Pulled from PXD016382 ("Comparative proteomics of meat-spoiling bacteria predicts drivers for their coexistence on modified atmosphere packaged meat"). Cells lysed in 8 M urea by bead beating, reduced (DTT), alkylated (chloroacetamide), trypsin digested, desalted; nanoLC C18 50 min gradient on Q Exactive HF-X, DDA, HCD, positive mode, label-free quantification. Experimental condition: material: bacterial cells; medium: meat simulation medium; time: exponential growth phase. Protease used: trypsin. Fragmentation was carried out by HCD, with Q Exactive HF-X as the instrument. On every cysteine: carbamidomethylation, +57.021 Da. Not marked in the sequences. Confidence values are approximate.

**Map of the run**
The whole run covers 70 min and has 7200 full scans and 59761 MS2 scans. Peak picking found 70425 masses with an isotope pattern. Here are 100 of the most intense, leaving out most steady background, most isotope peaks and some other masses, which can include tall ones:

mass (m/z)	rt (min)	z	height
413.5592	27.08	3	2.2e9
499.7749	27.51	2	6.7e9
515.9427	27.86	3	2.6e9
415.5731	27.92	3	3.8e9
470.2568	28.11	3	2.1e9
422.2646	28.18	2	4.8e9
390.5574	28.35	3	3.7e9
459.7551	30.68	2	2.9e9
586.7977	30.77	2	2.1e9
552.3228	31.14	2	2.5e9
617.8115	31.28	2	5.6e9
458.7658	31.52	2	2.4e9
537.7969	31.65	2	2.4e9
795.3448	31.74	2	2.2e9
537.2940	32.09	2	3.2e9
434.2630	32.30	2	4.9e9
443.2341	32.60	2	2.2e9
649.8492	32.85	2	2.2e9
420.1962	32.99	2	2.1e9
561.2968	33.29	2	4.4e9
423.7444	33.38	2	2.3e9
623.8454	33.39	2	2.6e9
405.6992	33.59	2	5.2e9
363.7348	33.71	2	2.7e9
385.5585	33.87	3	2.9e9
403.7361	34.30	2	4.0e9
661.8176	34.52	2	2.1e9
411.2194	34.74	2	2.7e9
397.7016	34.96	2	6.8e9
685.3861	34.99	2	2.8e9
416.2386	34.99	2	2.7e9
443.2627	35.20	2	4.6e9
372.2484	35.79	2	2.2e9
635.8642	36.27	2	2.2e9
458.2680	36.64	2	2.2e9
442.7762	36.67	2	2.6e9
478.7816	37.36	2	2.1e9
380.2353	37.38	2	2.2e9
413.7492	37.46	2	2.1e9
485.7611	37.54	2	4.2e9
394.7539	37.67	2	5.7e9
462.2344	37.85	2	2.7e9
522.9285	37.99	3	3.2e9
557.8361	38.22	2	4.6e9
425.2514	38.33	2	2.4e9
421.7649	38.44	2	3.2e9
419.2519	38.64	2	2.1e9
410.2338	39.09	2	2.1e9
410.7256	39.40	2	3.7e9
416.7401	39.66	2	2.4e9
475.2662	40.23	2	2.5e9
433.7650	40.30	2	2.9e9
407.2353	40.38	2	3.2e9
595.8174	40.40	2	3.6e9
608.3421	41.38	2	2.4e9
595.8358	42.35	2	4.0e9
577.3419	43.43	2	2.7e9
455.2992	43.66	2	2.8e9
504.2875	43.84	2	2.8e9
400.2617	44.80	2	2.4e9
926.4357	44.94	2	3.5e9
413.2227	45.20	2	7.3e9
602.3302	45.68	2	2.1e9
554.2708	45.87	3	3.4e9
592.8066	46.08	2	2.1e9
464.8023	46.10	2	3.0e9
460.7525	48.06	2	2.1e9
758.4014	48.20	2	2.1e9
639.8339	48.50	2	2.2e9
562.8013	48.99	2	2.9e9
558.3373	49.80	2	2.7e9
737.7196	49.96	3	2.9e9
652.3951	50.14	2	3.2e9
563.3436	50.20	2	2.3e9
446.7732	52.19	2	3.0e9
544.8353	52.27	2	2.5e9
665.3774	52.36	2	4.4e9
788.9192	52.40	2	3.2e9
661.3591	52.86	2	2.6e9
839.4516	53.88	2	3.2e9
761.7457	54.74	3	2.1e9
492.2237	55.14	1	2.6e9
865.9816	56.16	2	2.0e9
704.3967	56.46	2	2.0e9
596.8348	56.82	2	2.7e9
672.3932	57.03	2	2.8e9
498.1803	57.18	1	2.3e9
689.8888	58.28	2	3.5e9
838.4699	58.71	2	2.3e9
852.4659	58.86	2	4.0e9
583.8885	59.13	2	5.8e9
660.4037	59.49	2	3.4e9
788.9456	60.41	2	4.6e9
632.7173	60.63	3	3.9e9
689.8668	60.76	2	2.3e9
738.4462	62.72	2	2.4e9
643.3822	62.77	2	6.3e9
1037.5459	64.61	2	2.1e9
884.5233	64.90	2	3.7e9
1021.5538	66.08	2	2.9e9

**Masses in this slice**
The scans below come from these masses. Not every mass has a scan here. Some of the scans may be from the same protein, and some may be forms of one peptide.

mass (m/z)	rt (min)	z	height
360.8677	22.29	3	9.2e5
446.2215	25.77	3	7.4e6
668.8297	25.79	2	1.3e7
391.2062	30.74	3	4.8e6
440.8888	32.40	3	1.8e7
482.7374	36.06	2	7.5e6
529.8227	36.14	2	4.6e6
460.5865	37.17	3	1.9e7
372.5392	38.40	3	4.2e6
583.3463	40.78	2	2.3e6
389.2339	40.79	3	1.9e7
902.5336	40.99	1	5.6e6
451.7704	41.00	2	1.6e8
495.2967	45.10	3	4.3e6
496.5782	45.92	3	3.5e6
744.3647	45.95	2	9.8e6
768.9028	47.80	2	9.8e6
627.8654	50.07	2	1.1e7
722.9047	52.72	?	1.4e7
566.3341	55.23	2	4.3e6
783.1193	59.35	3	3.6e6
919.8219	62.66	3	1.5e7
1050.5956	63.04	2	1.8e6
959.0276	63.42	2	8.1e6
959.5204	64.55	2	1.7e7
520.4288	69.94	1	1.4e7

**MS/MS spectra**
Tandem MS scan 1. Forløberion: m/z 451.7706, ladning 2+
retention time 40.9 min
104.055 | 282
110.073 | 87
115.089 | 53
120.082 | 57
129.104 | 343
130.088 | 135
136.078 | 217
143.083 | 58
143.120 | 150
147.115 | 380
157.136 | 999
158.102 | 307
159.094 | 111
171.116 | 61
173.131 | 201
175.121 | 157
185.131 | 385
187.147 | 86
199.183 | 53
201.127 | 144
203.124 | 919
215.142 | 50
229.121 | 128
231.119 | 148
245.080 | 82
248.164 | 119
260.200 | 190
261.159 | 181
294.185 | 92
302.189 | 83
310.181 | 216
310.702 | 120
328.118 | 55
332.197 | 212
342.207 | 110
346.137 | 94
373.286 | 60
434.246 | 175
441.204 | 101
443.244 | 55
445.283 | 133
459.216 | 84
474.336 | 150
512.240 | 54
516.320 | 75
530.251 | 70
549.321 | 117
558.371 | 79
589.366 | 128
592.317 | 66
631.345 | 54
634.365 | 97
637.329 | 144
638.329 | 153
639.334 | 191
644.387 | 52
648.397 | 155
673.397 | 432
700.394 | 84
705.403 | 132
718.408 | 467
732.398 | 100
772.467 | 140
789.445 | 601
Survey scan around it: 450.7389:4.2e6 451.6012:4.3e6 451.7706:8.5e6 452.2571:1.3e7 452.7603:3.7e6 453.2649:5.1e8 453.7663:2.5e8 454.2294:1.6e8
Top hit: LAEDTLLK
Estimated probability: 0.99
Also possible: none
Protein: Diacylglycerol kinase (CNY62_08705, A0A1D2LL47)
What each peak is: a2+ 157.136 | y7+ 789.445 | y6+ 718.408 | b2+ 185.131 | y1+ 147.115 | y1-H2O+ 129.104 | y2+ 260.200 | y4+ 474.336 | y1-NH3+ 130.088 | y5+ 589.366 | internal EDTL 459.216 | y6-H2O+ 700.394 | b5+ 530.251 | y3+ 373.286 | b5-H2O+ 512.240
Probable co-eluting peptide: MVDIIANK/2 at m/z 452.26, with b2+ 231.119 | y2+ 261.159 | y3+ 332.197 | y4+ 445.283 | y5+ 558.371 | y6+ 673.397 | y7+ 772.467

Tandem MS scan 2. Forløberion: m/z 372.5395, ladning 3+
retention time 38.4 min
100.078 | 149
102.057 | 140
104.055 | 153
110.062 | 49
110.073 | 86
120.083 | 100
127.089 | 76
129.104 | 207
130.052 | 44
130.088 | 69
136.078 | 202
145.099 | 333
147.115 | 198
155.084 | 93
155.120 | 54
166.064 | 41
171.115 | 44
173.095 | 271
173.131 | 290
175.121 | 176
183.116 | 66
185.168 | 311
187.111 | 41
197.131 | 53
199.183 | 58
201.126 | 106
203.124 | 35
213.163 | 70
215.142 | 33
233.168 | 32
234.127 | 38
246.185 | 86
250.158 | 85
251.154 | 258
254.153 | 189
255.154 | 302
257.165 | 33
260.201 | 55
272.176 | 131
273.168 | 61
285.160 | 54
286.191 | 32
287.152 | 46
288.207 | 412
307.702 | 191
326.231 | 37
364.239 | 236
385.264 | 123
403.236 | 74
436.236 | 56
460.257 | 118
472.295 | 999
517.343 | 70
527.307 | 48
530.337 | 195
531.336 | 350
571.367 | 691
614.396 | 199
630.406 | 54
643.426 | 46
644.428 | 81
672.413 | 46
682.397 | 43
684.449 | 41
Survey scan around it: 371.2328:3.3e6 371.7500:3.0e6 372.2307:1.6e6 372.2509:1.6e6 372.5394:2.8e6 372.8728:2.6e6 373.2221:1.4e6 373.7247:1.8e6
Top hit: IHIYEGDLR
Estimated probability: 0.99
Also possible: none
Protein: tRNA1(Val) (Adenine(37)-N6)-methyltransferase (trmNF, A0A2X0R151)
What each peak is: y2+ 288.207 | b4-H2O++ 255.154 | b2+ 251.154 | b3+ 364.239 | immonium Y 136.078 | y1+ 175.121 | immonium E 102.057 | y4+ 460.257 | immonium H 110.073 | y3+ 403.236 | b4+ 527.307

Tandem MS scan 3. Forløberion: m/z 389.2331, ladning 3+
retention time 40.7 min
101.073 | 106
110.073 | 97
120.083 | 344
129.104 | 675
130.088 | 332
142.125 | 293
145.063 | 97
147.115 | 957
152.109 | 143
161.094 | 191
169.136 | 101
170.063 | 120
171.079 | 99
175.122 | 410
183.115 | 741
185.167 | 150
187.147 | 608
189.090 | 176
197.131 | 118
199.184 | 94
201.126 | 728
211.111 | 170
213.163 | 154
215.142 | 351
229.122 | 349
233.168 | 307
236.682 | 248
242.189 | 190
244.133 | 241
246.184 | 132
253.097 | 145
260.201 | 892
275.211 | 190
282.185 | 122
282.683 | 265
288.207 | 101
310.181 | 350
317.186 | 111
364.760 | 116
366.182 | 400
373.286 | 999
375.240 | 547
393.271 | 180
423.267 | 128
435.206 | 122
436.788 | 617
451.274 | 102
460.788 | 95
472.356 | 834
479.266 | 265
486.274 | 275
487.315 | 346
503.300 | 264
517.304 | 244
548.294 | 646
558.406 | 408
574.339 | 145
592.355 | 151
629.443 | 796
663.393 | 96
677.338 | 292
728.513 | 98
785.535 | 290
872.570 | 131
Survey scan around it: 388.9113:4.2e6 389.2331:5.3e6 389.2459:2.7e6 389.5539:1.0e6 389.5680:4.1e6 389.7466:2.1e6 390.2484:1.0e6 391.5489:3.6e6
Top hit: LDHLLAQSLR
Estimated probability: 0.99
Also possible: none
Protein: tRNA1(Val) (Adenine(37)-N6)-methyltransferase (trmNF, A0A2X0R151)
What each peak is: a2+ 201.126 | y3+ 375.240 | y1+ 175.122 | b3+ 366.182 | b2+ 229.122 | y4-NH3+ 486.274 | b4+ 479.266 | y4+ 503.300 | b2-H2O+ 211.111 | b5+ 592.355 | y5+ 574.339 | immonium Q 101.073 | a4+ 451.274 | y2+ 288.207 | immonium H 110.073 | b6+ 663.393

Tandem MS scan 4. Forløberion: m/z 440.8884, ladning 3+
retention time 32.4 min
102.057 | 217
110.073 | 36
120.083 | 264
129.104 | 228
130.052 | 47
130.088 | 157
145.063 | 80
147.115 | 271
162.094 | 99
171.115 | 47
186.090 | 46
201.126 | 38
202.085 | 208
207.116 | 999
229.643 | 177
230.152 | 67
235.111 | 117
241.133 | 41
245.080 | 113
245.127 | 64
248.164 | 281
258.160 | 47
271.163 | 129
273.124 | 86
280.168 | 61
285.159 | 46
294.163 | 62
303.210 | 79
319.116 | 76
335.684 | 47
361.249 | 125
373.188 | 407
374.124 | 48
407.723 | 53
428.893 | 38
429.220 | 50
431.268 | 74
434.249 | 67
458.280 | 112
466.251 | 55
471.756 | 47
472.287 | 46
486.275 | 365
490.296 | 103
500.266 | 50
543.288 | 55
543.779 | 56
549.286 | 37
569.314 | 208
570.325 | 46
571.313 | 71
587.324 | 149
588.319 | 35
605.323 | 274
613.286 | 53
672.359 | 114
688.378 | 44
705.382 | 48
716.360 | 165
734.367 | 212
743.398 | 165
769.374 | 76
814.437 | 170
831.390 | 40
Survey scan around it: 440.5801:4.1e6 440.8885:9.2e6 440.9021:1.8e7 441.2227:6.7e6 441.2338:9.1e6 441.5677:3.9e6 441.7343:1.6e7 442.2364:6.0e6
Top hit: SFSGGAAATHMGVK
Estimated probability: 0.99
Also possible: none
Protein: Demethylmenaquinone methyltransferase (menG, A0A1D2JWW0)
What each peak is: a2+ 207.116 | y1+ 147.115 | immonium F 120.083 | y1-H2O+ 129.104 | internal SGG 202.085 | y8+ 814.437 | y7+ 743.398 | y1-NH3+ 130.088 | b2+ 235.111 | y6+ 672.359 | internal SGGA 273.124 | y3+ 303.210 | y5+ 571.313 | y4+ 434.249 | y12++ 543.779 | y8++ 407.723 | y11++ 500.266 | y10++ 471.756 | internal GGA 186.090 | immonium H 110.073
Probable co-eluting peptide: TRDLTEDELTK/3 at m/z 440.90, with y2+ 248.164 | b2+ 258.160 | y3+ 361.249 | b3+ 373.188 | b4+ 486.275 | y4+ 490.296 | b5+ 587.324 | y5+ 605.323 | y6+ 734.367

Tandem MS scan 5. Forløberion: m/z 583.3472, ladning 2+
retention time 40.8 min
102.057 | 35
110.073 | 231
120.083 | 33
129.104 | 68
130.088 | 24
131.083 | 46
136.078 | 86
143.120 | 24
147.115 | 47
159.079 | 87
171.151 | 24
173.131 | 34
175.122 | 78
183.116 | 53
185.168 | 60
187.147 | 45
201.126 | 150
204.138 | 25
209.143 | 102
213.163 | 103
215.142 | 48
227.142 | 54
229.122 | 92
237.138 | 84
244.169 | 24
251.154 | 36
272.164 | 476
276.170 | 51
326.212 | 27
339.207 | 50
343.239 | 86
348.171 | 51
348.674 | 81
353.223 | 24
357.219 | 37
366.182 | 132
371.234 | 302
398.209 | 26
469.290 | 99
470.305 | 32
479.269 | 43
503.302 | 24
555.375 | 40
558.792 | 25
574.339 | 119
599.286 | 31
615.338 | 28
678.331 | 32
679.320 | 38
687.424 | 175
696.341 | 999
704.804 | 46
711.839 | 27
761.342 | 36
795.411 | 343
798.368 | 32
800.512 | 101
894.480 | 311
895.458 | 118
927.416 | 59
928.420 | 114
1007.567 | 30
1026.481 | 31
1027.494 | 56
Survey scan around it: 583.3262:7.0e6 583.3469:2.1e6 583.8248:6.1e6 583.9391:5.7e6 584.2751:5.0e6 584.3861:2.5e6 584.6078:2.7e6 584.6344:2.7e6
Same neutral mass as scan 3, in a different charge state and at about the same time. Shared peaks include that scan's b2+, b3+, b4+, y1+, y4+ and y5+.
Top hit: LDHLLAQSLR
Estimated probability: 0.99
Also possible: none
Protein: tRNA1(Val) (Adenine(37)-N6)-methyltransferase (trmNF, A0A2X0R151)
What each peak is: immonium H 110.073 | y6+ 687.424 | a2+ 201.126 | b3+ 366.182 | y5+ 574.339 | y7+ 800.512 | y8++ 469.290 | b2+ 229.122 | y1+ 175.122 | b3-H2O+ 348.171 | b4+ 479.269 | y4+ 503.302

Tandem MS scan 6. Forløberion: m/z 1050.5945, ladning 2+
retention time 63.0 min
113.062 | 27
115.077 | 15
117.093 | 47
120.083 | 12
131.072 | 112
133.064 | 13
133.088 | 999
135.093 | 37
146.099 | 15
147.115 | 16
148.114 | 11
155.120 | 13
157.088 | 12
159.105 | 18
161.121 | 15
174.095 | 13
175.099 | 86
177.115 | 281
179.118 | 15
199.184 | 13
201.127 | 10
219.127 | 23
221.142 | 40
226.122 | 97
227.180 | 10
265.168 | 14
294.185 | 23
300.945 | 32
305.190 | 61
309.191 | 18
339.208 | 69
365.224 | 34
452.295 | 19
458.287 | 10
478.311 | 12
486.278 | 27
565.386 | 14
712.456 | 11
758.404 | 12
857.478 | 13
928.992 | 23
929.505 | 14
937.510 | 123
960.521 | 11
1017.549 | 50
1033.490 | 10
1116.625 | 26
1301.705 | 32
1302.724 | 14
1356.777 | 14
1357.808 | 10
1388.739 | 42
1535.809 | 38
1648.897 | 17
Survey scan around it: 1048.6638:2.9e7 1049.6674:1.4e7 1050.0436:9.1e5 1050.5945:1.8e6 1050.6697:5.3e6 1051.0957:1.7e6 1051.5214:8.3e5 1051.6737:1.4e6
Top hit: LLPQLFSGQVSQN(-nh3)GGLIAFK
Estimated probability: 0.50
Also possible: LLPQLFSGQVSQ(-nh3)NGGLIAFK, probability 0.25; something unlisted, probability 0.25
Protein: Diacylglycerol kinase (CNY62_08705, A0A1D2LL47), if the peptide is right
What each peak is for the leading candidate: y18++ 937.510 | y10+ 1017.549 | y14+ 1388.739 | y15+ 1535.809 | y3+ 365.224 | y13+ 1301.705 | y11+ 1116.625 | y2+ 294.185 | y18-NH3++ 928.992 | b4+ 452.295 | y16+ 1648.897 | y1+ 147.115 | b5+ 565.386 | a2+ 199.184 | y4+ 478.311 | immonium F 120.083 | b6+ 712.456 | b2+ 227.180

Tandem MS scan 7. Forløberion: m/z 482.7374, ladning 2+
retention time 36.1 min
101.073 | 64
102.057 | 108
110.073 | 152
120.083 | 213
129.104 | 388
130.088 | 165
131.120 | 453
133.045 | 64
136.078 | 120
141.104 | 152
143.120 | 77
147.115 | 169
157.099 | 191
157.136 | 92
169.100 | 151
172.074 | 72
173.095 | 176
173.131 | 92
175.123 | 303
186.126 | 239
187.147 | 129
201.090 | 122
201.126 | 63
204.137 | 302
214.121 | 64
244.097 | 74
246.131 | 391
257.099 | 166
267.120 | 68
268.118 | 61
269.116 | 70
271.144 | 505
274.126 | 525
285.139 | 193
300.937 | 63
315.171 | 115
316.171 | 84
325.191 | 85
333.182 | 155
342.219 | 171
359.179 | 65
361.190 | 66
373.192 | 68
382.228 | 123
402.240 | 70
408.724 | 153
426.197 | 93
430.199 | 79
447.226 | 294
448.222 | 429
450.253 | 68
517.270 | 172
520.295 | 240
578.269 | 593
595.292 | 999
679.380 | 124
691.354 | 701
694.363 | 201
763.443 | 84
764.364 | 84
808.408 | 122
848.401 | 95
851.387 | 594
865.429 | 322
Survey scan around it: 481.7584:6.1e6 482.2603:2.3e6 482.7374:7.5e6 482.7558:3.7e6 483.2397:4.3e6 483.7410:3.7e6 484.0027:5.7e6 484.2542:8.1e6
Top hit: ICIMNEGK
Estimated probability: 0.90
Also possible: none
Protein: Carnitine transport ATP-binding protein OpuCA (opuCA, A0A1D2LR35)
What each peak is: y6+ 691.354 | y7+ 851.387 | y5+ 578.269 | b2+ 274.126 | a2+ 246.131 | y1-H2O+ 129.104 | y2+ 204.137 | y4+ 447.226 | y2-H2O+ 186.126 | y1+ 147.115 | y1-NH3+ 130.088 | y3+ 333.182 | y3-H2O+ 315.171 | immonium E 102.057 | y7++ 426.197 | y4-NH3+ 430.199 | internal IMN 359.179 | immonium C(cam) 133.045

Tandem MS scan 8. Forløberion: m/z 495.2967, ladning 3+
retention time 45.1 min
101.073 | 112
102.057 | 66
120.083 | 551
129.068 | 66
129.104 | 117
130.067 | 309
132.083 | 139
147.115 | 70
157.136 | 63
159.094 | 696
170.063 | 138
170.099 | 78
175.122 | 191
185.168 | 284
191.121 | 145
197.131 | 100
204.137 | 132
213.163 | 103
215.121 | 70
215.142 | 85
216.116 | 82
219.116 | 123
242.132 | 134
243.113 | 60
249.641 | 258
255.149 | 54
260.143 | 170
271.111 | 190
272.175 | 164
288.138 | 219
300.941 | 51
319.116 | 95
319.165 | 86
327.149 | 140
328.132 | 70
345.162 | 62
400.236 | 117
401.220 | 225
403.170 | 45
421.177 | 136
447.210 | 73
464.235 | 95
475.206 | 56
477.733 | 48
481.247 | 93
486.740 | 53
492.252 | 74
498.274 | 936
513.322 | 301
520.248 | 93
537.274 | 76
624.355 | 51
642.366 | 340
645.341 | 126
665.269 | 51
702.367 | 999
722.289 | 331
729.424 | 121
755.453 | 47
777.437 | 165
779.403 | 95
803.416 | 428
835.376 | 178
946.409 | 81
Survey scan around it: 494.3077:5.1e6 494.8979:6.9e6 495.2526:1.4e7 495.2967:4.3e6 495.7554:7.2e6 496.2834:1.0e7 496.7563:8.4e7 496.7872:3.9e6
Top hit: TKVTIDALEIQPR
Estimated probability: 0.90
Also possible: none
Protein: tRNA1(Val) (Adenine(37)-N6)-methyltransferase (trmNF, A0A2X0R151)
What each peak is: y5+ 642.366 | y4+ 513.322 | y1+ 175.122 | y2+ 272.175 | b7+ 729.424 | y3+ 400.236 | immonium Q 101.073 | immonium E 102.057 | y2-NH3+ 255.149 | y5-H2O+ 624.355 | y6+ 755.453
Probable co-eluting peptide: WTGFPPER/2 at m/z 495.25, with b2+ 288.138 | b3+ 345.162 | y3+ 401.220 | y4+ 498.274 | y5+ 645.341 | y6+ 702.367 | y7+ 803.416

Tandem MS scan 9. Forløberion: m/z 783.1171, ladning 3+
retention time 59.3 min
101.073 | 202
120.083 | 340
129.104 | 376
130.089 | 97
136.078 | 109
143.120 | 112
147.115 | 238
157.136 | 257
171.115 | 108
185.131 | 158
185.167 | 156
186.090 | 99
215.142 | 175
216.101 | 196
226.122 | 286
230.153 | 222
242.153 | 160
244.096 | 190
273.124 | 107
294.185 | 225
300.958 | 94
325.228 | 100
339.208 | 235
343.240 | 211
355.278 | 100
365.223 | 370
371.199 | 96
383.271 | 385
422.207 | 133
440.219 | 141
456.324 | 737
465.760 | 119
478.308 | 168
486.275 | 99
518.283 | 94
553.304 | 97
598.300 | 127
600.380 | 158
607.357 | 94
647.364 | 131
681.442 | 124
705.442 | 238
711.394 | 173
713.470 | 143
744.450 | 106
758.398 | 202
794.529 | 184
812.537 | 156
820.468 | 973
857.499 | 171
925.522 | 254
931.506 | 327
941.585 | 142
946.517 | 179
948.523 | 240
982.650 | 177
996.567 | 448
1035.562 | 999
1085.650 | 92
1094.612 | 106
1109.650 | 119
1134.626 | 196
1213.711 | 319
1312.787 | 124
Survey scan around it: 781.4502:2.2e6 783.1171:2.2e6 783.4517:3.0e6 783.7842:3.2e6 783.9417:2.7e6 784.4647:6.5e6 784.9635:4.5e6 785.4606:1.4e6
Top hit: TKLLPQLFSGQVSQN(deam)GGLIAFK
Estimated probability: 0.99
Also possible: none
Protein: Diacylglycerol kinase (CNY62_08705, A0A1D2LL47)
What each peak is: y10+ 1035.562 | y8+ 820.468 | b4+ 456.324 | y1-H2O+ 129.104 | y3+ 365.223 | immonium F 120.083 | y9-NH3+ 931.506 | b11+ 1213.711 | internal PQ 226.122 | internal IA-CO 157.136 | y9+ 948.523 | y1+ 147.115 | y7+ 705.442 | internal LPQ 339.208 | y2+ 294.185 | b2+ 230.153 | b3+ 343.240 | immonium Q 101.073 | y11+ 1134.626 | internal SQ 216.101 | internal QN(deam) 244.096 | b7+ 794.529 | y18++ 946.517 | y4+ 478.308 | internal QL 242.153 | internal IA 185.131 | b8+ 941.585 | b6+ 681.442 | b12+ 1312.787 | internal GL-CO 143.120 | internal GL 171.115 | internal SGQ 273.124 | internal KLL 355.278 | b3-H2O+ 325.228 | internal GQ 186.090 | internal PQLF 486.275 | y1-NH3+ 130.089 | b11++ 607.357 | y10++ 518.283 | b10+ 1085.650

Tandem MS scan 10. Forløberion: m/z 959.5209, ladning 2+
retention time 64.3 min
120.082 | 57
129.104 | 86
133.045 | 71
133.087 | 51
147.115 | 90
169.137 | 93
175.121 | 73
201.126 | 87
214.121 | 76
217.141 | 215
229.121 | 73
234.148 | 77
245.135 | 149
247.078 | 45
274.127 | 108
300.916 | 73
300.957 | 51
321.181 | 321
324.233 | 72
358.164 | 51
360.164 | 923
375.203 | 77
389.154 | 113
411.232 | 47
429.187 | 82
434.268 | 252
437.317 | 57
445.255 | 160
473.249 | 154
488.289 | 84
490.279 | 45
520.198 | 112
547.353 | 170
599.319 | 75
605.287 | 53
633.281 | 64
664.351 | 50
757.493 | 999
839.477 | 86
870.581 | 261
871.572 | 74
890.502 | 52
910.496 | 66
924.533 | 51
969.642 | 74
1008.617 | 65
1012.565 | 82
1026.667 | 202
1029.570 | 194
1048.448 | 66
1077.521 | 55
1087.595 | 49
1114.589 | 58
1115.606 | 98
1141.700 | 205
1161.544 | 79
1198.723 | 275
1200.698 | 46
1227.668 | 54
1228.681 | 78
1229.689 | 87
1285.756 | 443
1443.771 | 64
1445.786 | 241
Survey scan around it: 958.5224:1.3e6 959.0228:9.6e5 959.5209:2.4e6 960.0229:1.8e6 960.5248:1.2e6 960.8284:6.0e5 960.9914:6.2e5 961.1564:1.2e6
Top hit: IMDLCSGN(deam)GVIPLLLSSK
Estimated probability: 0.99
Also possible: none
Protein: tRNA1(Val) (Adenine(37)-N6)-methyltransferase (trmNF, A0A2X0R151)
What each peak is: y7+ 757.493 | b3+ 360.164 | y13+ 1285.756 | y3+ 321.181 | y12+ 1198.723 | y8+ 870.581 | y4+ 434.268 | y14+ 1445.786 | a2+ 217.141 | y11+ 1141.700 | y10+ 1026.667 | y5+ 547.353 | a4+ 445.255 | b4+ 473.249 | b2+ 245.135 | internal DLC 389.154 | internal MDLC 520.198 | internal LC 274.127 | y1+ 147.115 | internal LS 201.126 | y1-H2O+ 129.104 | b11+ 1161.544 | y2+ 234.148 | y9+ 969.642 | internal DL 229.121 | internal IPL 324.233 | immonium C(cam) 133.045 | b5+ 633.281 | internal IPLL 437.317 | a5+ 605.287 | internal MD 247.078

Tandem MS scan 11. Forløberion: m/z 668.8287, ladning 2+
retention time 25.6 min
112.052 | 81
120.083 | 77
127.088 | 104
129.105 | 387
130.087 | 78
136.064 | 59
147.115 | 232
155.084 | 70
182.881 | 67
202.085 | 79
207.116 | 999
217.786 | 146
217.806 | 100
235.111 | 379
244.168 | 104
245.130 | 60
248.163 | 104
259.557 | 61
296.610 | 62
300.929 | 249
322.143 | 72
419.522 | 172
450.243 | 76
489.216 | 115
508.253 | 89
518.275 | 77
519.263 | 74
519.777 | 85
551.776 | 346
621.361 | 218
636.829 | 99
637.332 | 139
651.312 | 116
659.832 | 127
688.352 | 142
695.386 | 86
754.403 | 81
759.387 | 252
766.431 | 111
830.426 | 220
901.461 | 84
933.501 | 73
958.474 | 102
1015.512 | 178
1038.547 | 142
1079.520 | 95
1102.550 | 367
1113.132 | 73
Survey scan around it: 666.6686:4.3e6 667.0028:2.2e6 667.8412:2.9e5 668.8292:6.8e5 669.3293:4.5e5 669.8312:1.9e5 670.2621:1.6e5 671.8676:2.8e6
Compared with scan 4, this peptide measures about 16.00 Da heavier. Shared peaks include that scan's b2+ and y1+. Moved by the same mass, divided by the ion's charge: that scan's y4+ to 450.243, y6+ to 688.352, y7+ to 759.387, y8+ to 830.426, y11++ to 508.253.
Top hit: SFSGGAAATHM(ox)GVK
Estimated probability: 0.99
Also possible: none
Protein: Demethylmenaquinone methyltransferase (menG, A0A1D2JWW0)
What each peak is: a2+ 207.116 | y1-H2O+ 129.105 | b2+ 235.111 | y12+ 1102.550 | y12++ 551.776 | y7+ 759.387 | y1+ 147.115 | y8+ 830.426 | y11+ 1015.512 | y12-CH4SO+ 1038.547 | y6+ 688.352 | parent-CH4SO++ isotope 637.332 | parent-H2O++ 659.832 | b6-H2O+ 489.216 | y8-CH4SO+ 766.431 | y10+ 958.474 | parent-CH4SO++ 636.829 | y11++ 508.253 | y7-CH4SO+ 695.386 | y12-CH4SO++ 519.777 | y9+ 901.461 | internal SGG 202.085 | y1-NH3+ 130.087 | immonium F 120.083 | y4+ 450.243 | b3+ 322.143

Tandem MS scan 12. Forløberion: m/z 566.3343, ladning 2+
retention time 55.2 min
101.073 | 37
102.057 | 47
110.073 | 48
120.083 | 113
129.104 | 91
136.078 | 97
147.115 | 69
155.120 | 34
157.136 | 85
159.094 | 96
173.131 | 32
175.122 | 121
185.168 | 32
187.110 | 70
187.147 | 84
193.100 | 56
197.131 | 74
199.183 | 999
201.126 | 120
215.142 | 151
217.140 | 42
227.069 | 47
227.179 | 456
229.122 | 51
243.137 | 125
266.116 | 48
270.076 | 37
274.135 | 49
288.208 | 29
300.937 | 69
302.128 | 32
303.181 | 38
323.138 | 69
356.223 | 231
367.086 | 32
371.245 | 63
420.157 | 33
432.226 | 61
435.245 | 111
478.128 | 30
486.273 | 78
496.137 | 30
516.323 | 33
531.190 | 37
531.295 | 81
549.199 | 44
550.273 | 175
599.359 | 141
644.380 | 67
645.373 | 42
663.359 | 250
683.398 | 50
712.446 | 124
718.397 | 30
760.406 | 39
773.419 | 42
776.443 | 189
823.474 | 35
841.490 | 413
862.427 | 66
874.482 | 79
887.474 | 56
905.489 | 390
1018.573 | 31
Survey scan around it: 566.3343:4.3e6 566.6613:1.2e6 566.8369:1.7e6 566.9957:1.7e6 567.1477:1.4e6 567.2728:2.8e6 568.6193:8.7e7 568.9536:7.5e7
Top hit: LIEIIDLM(ox)R
Estimated probability: 0.99
Also possible: none
Protein: tRNA1(Val) (Adenine(37)-N6)-methyltransferase (trmNF, A0A2X0R151)
What each peak is: a2+ 199.183 | b2+ 227.179 | y7-CH4SO+ 841.490 | y7+ 905.489 | y5+ 663.359 | b3+ 356.223 | y6+ 776.443 | y4+ 550.273 | internal IE-CO 215.142 | y5-CH4SO+ 599.359 | internal IE 243.137 | y6-CH4SO+ 712.446 | y1+ 175.122 | internal ID-CO 201.126 | y3+ 435.245 | y4-CH4SO+ 486.273 | y3-CH4SO+ 371.245 | y7-H2O+ 887.474 | internal ID 229.122 | immonium E 102.057 | y8+ 1018.573

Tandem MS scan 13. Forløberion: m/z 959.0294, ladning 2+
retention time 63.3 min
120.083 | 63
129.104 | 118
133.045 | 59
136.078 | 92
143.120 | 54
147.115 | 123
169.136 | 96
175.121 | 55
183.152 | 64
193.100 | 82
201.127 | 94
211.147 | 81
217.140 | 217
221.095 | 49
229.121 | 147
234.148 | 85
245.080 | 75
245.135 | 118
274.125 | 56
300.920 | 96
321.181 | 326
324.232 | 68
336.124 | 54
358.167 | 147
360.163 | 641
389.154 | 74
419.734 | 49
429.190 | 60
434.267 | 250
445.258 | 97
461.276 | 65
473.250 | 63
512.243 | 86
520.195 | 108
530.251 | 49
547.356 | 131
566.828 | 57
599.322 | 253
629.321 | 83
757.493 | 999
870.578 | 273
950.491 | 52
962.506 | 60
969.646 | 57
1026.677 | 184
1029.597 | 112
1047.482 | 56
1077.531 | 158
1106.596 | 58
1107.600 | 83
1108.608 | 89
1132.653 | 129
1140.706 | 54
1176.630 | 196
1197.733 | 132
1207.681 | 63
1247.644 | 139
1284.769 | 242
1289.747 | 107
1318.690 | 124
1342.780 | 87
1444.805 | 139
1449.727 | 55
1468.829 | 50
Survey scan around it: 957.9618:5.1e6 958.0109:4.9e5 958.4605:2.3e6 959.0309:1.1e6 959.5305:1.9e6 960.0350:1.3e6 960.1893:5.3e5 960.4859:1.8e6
Relative to scan 10, the neutral mass is about 0.98 Da lighter. Recurring here: that scan's y2+, y3+, y4+, y5+, y7+, y8+, y9+ and y10+. Moved by the same mass: scan 10's y11+ to 1140.706, y12+ to 1197.733, y13+ to 1284.769, y14+ to 1444.805.
Top hit: IMDLCSGNGVIPLLLSSK
Estimated probability: 0.99
Also possible: none
Protein: tRNA1(Val) (Adenine(37)-N6)-methyltransferase (trmNF, A0A2X0R151)
What each peak is: y7+ 757.493 | b3+ 360.163 | y3+ 321.181 | y8+ 870.578 | y4+ 434.267 | y13+ 1284.769 | a2+ 217.140 | y10+ 1026.677 | internal DL 229.121 | y14+ 1444.805 | y12+ 1197.733 | y5+ 547.356 | y1+ 147.115 | b2+ 245.135 | y1-H2O+ 129.104 | internal MDLC 520.195 | internal LS 201.127 | y2+ 234.148 | internal IP 211.147 | internal DLC 389.154 | internal IPL 324.232 | internal IP-CO 183.152 | b4+ 473.250 | immonium C(cam) 133.045 | y9+ 969.646 | internal LC 274.125 | b10+ 1047.482 | y11+ 1140.706

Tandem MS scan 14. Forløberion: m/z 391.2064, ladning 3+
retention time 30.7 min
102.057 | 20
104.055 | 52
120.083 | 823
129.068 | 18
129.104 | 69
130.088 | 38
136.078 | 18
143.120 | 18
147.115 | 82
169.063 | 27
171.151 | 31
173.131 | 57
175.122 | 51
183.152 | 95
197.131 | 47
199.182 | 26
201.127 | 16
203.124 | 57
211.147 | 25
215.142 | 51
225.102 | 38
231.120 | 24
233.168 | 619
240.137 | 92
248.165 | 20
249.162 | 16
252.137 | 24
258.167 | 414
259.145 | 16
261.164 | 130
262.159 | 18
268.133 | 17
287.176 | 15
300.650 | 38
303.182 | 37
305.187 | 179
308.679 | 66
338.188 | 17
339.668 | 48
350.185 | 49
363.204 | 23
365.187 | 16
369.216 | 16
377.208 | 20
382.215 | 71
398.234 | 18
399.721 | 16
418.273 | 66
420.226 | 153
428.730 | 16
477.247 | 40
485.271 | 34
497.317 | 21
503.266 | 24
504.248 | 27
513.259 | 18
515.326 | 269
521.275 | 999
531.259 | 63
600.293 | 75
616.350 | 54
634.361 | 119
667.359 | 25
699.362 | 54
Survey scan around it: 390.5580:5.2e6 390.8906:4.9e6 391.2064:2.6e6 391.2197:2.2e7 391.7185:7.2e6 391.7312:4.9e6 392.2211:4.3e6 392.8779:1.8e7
Top hit: EIMVVSNHSR
Estimated probability: 0.90
Also possible: none
Protein: Mechanosensitive ion channel family protein (mscT, A0A291BZ52)
What each peak is: y5+ 600.293 | y6+ 699.362 | immonium M 104.055 | y1+ 175.122 | a2+ 215.142 | y6++ 350.185 | y5++ 300.650 | a1+ 102.057 | y4+ 513.259 | y7++ 399.721
Probable co-eluting peptide: FLTGSTR/2 at m/z 391.22, with b2+ 261.164 | y3+ 363.204 | y4+ 420.226 | y5+ 521.275 | y6+ 634.361

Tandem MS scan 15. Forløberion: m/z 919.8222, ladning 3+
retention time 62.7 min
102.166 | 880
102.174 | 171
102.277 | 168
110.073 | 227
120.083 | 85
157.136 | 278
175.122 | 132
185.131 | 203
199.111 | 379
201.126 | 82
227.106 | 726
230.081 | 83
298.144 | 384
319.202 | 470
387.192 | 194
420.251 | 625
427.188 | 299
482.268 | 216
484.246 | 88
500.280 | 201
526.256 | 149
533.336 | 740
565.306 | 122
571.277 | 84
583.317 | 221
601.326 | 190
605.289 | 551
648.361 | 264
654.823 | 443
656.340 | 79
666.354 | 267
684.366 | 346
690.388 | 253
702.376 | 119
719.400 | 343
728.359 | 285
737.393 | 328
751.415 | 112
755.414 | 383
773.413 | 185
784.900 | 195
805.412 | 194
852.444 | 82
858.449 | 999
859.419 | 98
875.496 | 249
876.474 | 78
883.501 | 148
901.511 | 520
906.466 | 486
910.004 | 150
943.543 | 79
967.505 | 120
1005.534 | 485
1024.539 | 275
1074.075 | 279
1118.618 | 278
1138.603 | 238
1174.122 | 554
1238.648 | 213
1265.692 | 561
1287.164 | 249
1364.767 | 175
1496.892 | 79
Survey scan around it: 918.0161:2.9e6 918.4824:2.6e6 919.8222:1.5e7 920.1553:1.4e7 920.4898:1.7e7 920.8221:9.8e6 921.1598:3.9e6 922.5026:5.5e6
Top hit: LAPEAEVNDGLFHVFIVTDSSVIER
Estimated probability: 0.99
Also possible: none
Protein: Diacylglycerol kinase (CNY62_08705, A0A1D2LL47)
What each peak is: y23+++ 858.449 | y11+ 1265.692 | y21++ 1174.122 | y8+ 906.466 | y9+ 1005.534 | internal APE 298.144 | internal PEAE 427.188 | y19++ 1074.075 | y10+ 1118.618 | a2+ 157.136 | y18++ 1024.539 | y6+ 690.388 | y23++ 1287.164 | y20++ 1138.603 | immonium H 110.073 | b5+ 482.268 | y22++ 1238.648 | b2+ 185.131 | y7+ 805.412 | y12+ 1364.767 | y16++ 910.004 | internal PEAEV 526.256 | y1+ 175.122 | y13++ 751.415 | immonium F 120.083

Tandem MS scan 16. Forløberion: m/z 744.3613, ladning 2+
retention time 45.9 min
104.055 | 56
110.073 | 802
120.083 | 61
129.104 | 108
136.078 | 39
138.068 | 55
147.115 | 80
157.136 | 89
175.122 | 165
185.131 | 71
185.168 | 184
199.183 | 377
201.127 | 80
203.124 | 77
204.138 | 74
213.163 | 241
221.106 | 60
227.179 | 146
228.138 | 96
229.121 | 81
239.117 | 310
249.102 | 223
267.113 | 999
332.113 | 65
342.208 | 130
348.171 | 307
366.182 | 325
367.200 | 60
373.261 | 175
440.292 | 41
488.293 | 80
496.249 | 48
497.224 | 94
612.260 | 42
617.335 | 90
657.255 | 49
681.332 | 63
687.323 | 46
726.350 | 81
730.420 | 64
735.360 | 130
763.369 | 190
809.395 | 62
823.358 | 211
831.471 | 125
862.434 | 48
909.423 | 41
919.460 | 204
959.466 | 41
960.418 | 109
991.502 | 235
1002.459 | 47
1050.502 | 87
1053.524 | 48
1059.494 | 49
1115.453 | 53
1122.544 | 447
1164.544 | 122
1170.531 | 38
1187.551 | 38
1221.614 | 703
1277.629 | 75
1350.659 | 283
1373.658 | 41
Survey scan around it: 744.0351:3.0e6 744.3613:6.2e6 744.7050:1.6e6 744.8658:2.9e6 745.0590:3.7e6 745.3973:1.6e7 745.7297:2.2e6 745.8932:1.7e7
Top hit: HEVMCTLEDVVR
Estimated probability: 0.99
Also possible: none
Protein: tRNA1(Val) (Adenine(37)-N6)-methyltransferase (trmNF, A0A2X0R151)
What each peak is: b2+ 267.113 | immonium H 110.073 | y10+ 1221.614 | y9+ 1122.544 | b3+ 366.182 | a2+ 239.117 | b3-H2O+ 348.171 | y11+ 1350.659 | y8+ 991.502 | b2-H2O+ 249.102 | y3+ 373.261 | y1+ 175.122 | parent-H2O++ 735.360 | y7+ 831.471 | b4+ 497.224 | y5+ 617.335 | internal EV 229.121 | internal EV-CO 201.127 | y4+ 488.293 | y6+ 730.420 | immonium M 104.055 | b5+ 657.255 | y8++ 496.249
Probable co-eluting peptide: ILDASEDLSVQVHPDDEYGK/3 at m/z 744.03, with y1+ 147.115 | y2+ 204.138 | b2+ 227.179 | b3+ 342.208 | y3+ 367.200 | y7+ 823.358 | y8+ 960.418 | y9+ 1059.494 | y10+ 1187.551 | y12+ 1373.658

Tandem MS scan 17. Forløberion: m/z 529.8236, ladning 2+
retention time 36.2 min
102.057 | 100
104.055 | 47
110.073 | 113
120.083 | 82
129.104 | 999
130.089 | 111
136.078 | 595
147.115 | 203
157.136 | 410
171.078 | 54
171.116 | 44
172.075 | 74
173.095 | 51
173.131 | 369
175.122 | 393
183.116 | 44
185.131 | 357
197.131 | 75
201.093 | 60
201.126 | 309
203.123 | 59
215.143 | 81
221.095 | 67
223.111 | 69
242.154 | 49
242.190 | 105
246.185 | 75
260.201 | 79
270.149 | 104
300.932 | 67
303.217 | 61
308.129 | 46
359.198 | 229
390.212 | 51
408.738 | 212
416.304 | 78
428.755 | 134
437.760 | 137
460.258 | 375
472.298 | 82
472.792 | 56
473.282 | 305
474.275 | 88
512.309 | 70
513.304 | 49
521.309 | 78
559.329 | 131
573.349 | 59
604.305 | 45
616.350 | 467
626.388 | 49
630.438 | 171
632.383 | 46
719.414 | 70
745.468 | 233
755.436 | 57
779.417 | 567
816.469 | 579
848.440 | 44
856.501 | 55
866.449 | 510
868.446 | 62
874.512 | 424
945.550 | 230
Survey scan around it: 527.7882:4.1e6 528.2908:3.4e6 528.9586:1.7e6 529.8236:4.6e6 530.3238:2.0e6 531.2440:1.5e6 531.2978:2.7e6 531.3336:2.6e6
Relative to scan 1, this peptide measures about 156.11 Da heavier. The peaks in common include that scan's b2+. Moved by the same mass: that scan's y1+ to 303.217 (y2+ here), y2+ to 416.304 (y3+ here), y4+ to 630.438 (y5+ here), y5+ to 745.468 (y6+ here), y6+ to 874.512 (y7+ here).
Top hit: LAEDTLLKR
Estimated probability: 0.99
Also possible: none
Protein: Diacylglycerol kinase (CNY62_08705, A0A1D2LL47)
What each peak is: y7+ 874.512 | a2+ 157.136 | y1+ 175.122 | b2+ 185.131 | y8++ 473.282 | y6+ 745.468 | y8+ 945.550 | y5+ 630.438 | y7++ 437.760 | y7-H2O++ 428.755 | immonium E 102.057 | y3+ 416.304 | parent-NH3++ 521.309 | y2+ 303.217 | y7-H2O+ 856.501

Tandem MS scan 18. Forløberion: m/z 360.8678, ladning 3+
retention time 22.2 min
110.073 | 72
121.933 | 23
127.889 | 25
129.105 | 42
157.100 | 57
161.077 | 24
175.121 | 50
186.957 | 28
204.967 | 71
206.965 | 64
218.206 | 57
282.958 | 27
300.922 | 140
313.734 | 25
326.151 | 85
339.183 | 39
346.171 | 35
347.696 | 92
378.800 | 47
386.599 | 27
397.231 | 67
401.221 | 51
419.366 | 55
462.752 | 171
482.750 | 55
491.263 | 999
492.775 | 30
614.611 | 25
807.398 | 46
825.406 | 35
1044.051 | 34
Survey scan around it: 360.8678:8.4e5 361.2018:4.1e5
Top hit: VGMVHRPER
Estimated probability: 0.99
Also possible: none
Protein: tRNA1(Val) (Adenine(37)-N6)-methyltransferase (trmNF, A0A2X0R151)
What each peak is: y8++ 491.263 | y7++ 462.752 | y5++ 347.696 | immonium H 110.073 | y6++ 397.231 | b2+ 157.100 | y8-NH3++ 482.750 | y3+ 401.221 | y1+ 175.121 | a2+ 129.105 | y5-NH3++ 339.183

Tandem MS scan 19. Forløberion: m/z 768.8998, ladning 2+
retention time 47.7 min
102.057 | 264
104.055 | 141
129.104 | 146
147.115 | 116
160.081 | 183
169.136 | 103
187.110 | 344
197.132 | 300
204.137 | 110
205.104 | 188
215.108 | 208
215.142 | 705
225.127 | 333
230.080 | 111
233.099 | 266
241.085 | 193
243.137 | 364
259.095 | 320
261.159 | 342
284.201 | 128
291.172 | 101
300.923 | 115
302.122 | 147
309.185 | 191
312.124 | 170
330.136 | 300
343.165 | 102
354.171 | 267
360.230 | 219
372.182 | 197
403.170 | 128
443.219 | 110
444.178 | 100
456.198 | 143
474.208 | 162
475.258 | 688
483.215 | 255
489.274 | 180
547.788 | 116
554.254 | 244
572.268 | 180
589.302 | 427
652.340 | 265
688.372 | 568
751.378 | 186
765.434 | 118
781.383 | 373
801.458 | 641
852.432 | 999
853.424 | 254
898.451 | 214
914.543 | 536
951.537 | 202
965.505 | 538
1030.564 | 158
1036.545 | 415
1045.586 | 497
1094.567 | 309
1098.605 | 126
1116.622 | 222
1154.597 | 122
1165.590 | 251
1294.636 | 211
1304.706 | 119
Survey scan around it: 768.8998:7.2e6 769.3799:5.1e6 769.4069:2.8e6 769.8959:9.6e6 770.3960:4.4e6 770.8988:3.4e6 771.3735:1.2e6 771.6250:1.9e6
Top hit: MTSTAMLIVNPSSGK
Estimated probability: 0.99
Also possible: none
Protein: Diacylglycerol kinase (CNY62_08705, A0A1D2LL47)
What each peak is: y5+ 475.258 | y8+ 801.458 | y7+ 688.372 | y9+ 914.543 | y10+ 1045.586 | y6+ 589.302 | y2-NH3+ 187.110 | b2+ 233.099 | y11+ 1116.622 | a2+ 205.104 | b5-H2O+ 474.208 | b3-H2O+ 302.122 | y1-H2O+ 129.104 | immonium M 104.055 | b4-H2O+ 403.170 | y11-H2O+ 1098.605 | y13+ 1304.706 | y1+ 147.115 | y2+ 204.137 | y3+ 291.172
Probable co-eluting peptide: ELEEALAEYEVNK/2 at m/z 768.89, with b2+ 243.137 | y2+ 261.159 | y3+ 360.230 | b3+ 372.182 | y4+ 489.274 | b5+ 572.268 | y5+ 652.340 | y6+ 781.383 | y8+ 965.505 | y9+ 1036.545 | y10+ 1165.590 | y11+ 1294.636

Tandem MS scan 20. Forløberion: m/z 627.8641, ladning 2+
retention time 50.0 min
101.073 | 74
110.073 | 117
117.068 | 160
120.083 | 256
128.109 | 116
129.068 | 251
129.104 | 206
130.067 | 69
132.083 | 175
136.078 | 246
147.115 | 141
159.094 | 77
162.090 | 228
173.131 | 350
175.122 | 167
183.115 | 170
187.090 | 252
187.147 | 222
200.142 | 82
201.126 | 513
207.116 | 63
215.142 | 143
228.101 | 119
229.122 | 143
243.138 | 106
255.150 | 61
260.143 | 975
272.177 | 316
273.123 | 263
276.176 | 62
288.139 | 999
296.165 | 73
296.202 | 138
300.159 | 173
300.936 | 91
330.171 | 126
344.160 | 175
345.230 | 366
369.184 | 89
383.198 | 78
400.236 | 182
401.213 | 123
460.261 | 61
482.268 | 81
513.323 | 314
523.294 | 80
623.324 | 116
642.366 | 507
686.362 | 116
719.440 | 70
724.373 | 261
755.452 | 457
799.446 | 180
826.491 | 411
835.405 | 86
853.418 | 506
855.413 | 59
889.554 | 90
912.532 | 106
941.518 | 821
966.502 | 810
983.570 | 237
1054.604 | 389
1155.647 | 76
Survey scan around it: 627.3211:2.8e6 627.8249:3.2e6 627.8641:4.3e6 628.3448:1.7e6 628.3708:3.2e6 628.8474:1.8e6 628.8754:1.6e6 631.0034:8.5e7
Against scan 8, this peptide measures about 229.15 Da lighter. Shared peaks include that scan's y1+, y2+, y3+, y4+, y5+ and y6+.
Top hit: VTIDALEIQPR
Estimated probability: 0.99
Also possible: none
Protein: tRNA1(Val) (Adenine(37)-N6)-methyltransferase (trmNF, A0A2X0R151)
What each peak is: y8+ 941.518 | b2+ 201.126 | y5+ 642.366 | y6+ 755.452 | y7+ 826.491 | y9+ 1054.604 | a2+ 173.131 | y2+ 272.177 | y4+ 513.323 | internal TI-CO 187.147 | y3+ 400.236 | internal IDA 300.159 | b2-H2O+ 183.115 | y1+ 175.122 | internal ID 229.122 | internal TI 215.142 | b3-H2O+ 296.202 | internal TID 330.171 | internal LE 243.138 | b5-H2O+ 482.268 | y10+ 1155.647 | immonium Q 101.073 | y2-NH3+ 255.150
Probable co-eluting peptide: TWIETYDGLR/2 at m/z 627.32, with b2+ 288.139 | y3+ 345.230 | y4+ 460.261 | y5+ 623.324 | y6+ 724.373 | y7+ 853.418 | y8+ 966.502

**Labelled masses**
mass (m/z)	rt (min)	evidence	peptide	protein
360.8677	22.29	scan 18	VGMVHRPER	trmNF
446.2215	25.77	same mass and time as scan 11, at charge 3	SFSGGAAATHM(ox)GVK	menG
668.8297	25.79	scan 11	SFSGGAAATHM(ox)GVK	menG
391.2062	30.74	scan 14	EIMVVSNHSR	mscT
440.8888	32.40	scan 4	SFSGGAAATHMGVK	menG
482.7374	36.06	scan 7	ICIMNEGK	opuCA
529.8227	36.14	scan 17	LAEDTLLKR	Diacylglycerol kinase (A0A1D2LL47)
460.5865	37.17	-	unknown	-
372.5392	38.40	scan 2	IHIYEGDLR	trmNF
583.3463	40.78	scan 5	LDHLLAQSLR	trmNF
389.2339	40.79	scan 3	LDHLLAQSLR	trmNF
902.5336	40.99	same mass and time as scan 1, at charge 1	LAEDTLLK	Diacylglycerol kinase (A0A1D2LL47)
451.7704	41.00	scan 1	LAEDTLLK	Diacylglycerol kinase (A0A1D2LL47)
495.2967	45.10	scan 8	TKVTIDALEIQPR	trmNF
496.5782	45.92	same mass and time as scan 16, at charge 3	HEVMCTLEDVVR	trmNF
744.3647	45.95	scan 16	HEVMCTLEDVVR	trmNF
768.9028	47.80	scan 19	MTSTAMLIVNPSSGK	Diacylglycerol kinase (A0A1D2LL47)
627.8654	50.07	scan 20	VTIDALEIQPR	trmNF
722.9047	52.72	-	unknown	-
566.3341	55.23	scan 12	LIEIIDLM(ox)R	trmNF
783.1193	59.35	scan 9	TKLLPQLFSGQVSQN(deam)GGLIAFK	Diacylglycerol kinase (A0A1D2LL47)
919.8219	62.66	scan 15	LAPEAEVNDGLFHVFIVTDSSVIER	Diacylglycerol kinase (A0A1D2LL47)
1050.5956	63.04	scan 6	LLPQLFSGQVSQN(-nh3)GGLIAFK (only a guess)	Diacylglycerol kinase (A0A1D2LL47), if the peptide is right
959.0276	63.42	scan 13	IMDLCSGNGVIPLLLSSK	trmNF
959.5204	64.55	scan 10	IMDLCSGN(deam)GVIPLLLSSK	trmNF
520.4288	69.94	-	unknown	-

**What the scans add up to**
- Scans 1, 9, 15, 17 and 19: 5 peptides of Diacylglycerol kinase (CNY62_08705, A0A1D2LL47). These scans cover residues 1-15, 24-32 and 208-254 of its 298 residues. Scan 6 may belong here too.
- Scans 2, 3, 5, 8, 10, 12, 13, 16, 18 and 20: 8 peptides of tRNA1(Val) (Adenine(37)-N6)-methyltransferase (trmNF, A0A2X0R151). These scans cover residues 11-20, 50-80, 98-106, 146-157 and 169-186 of its 247 residues.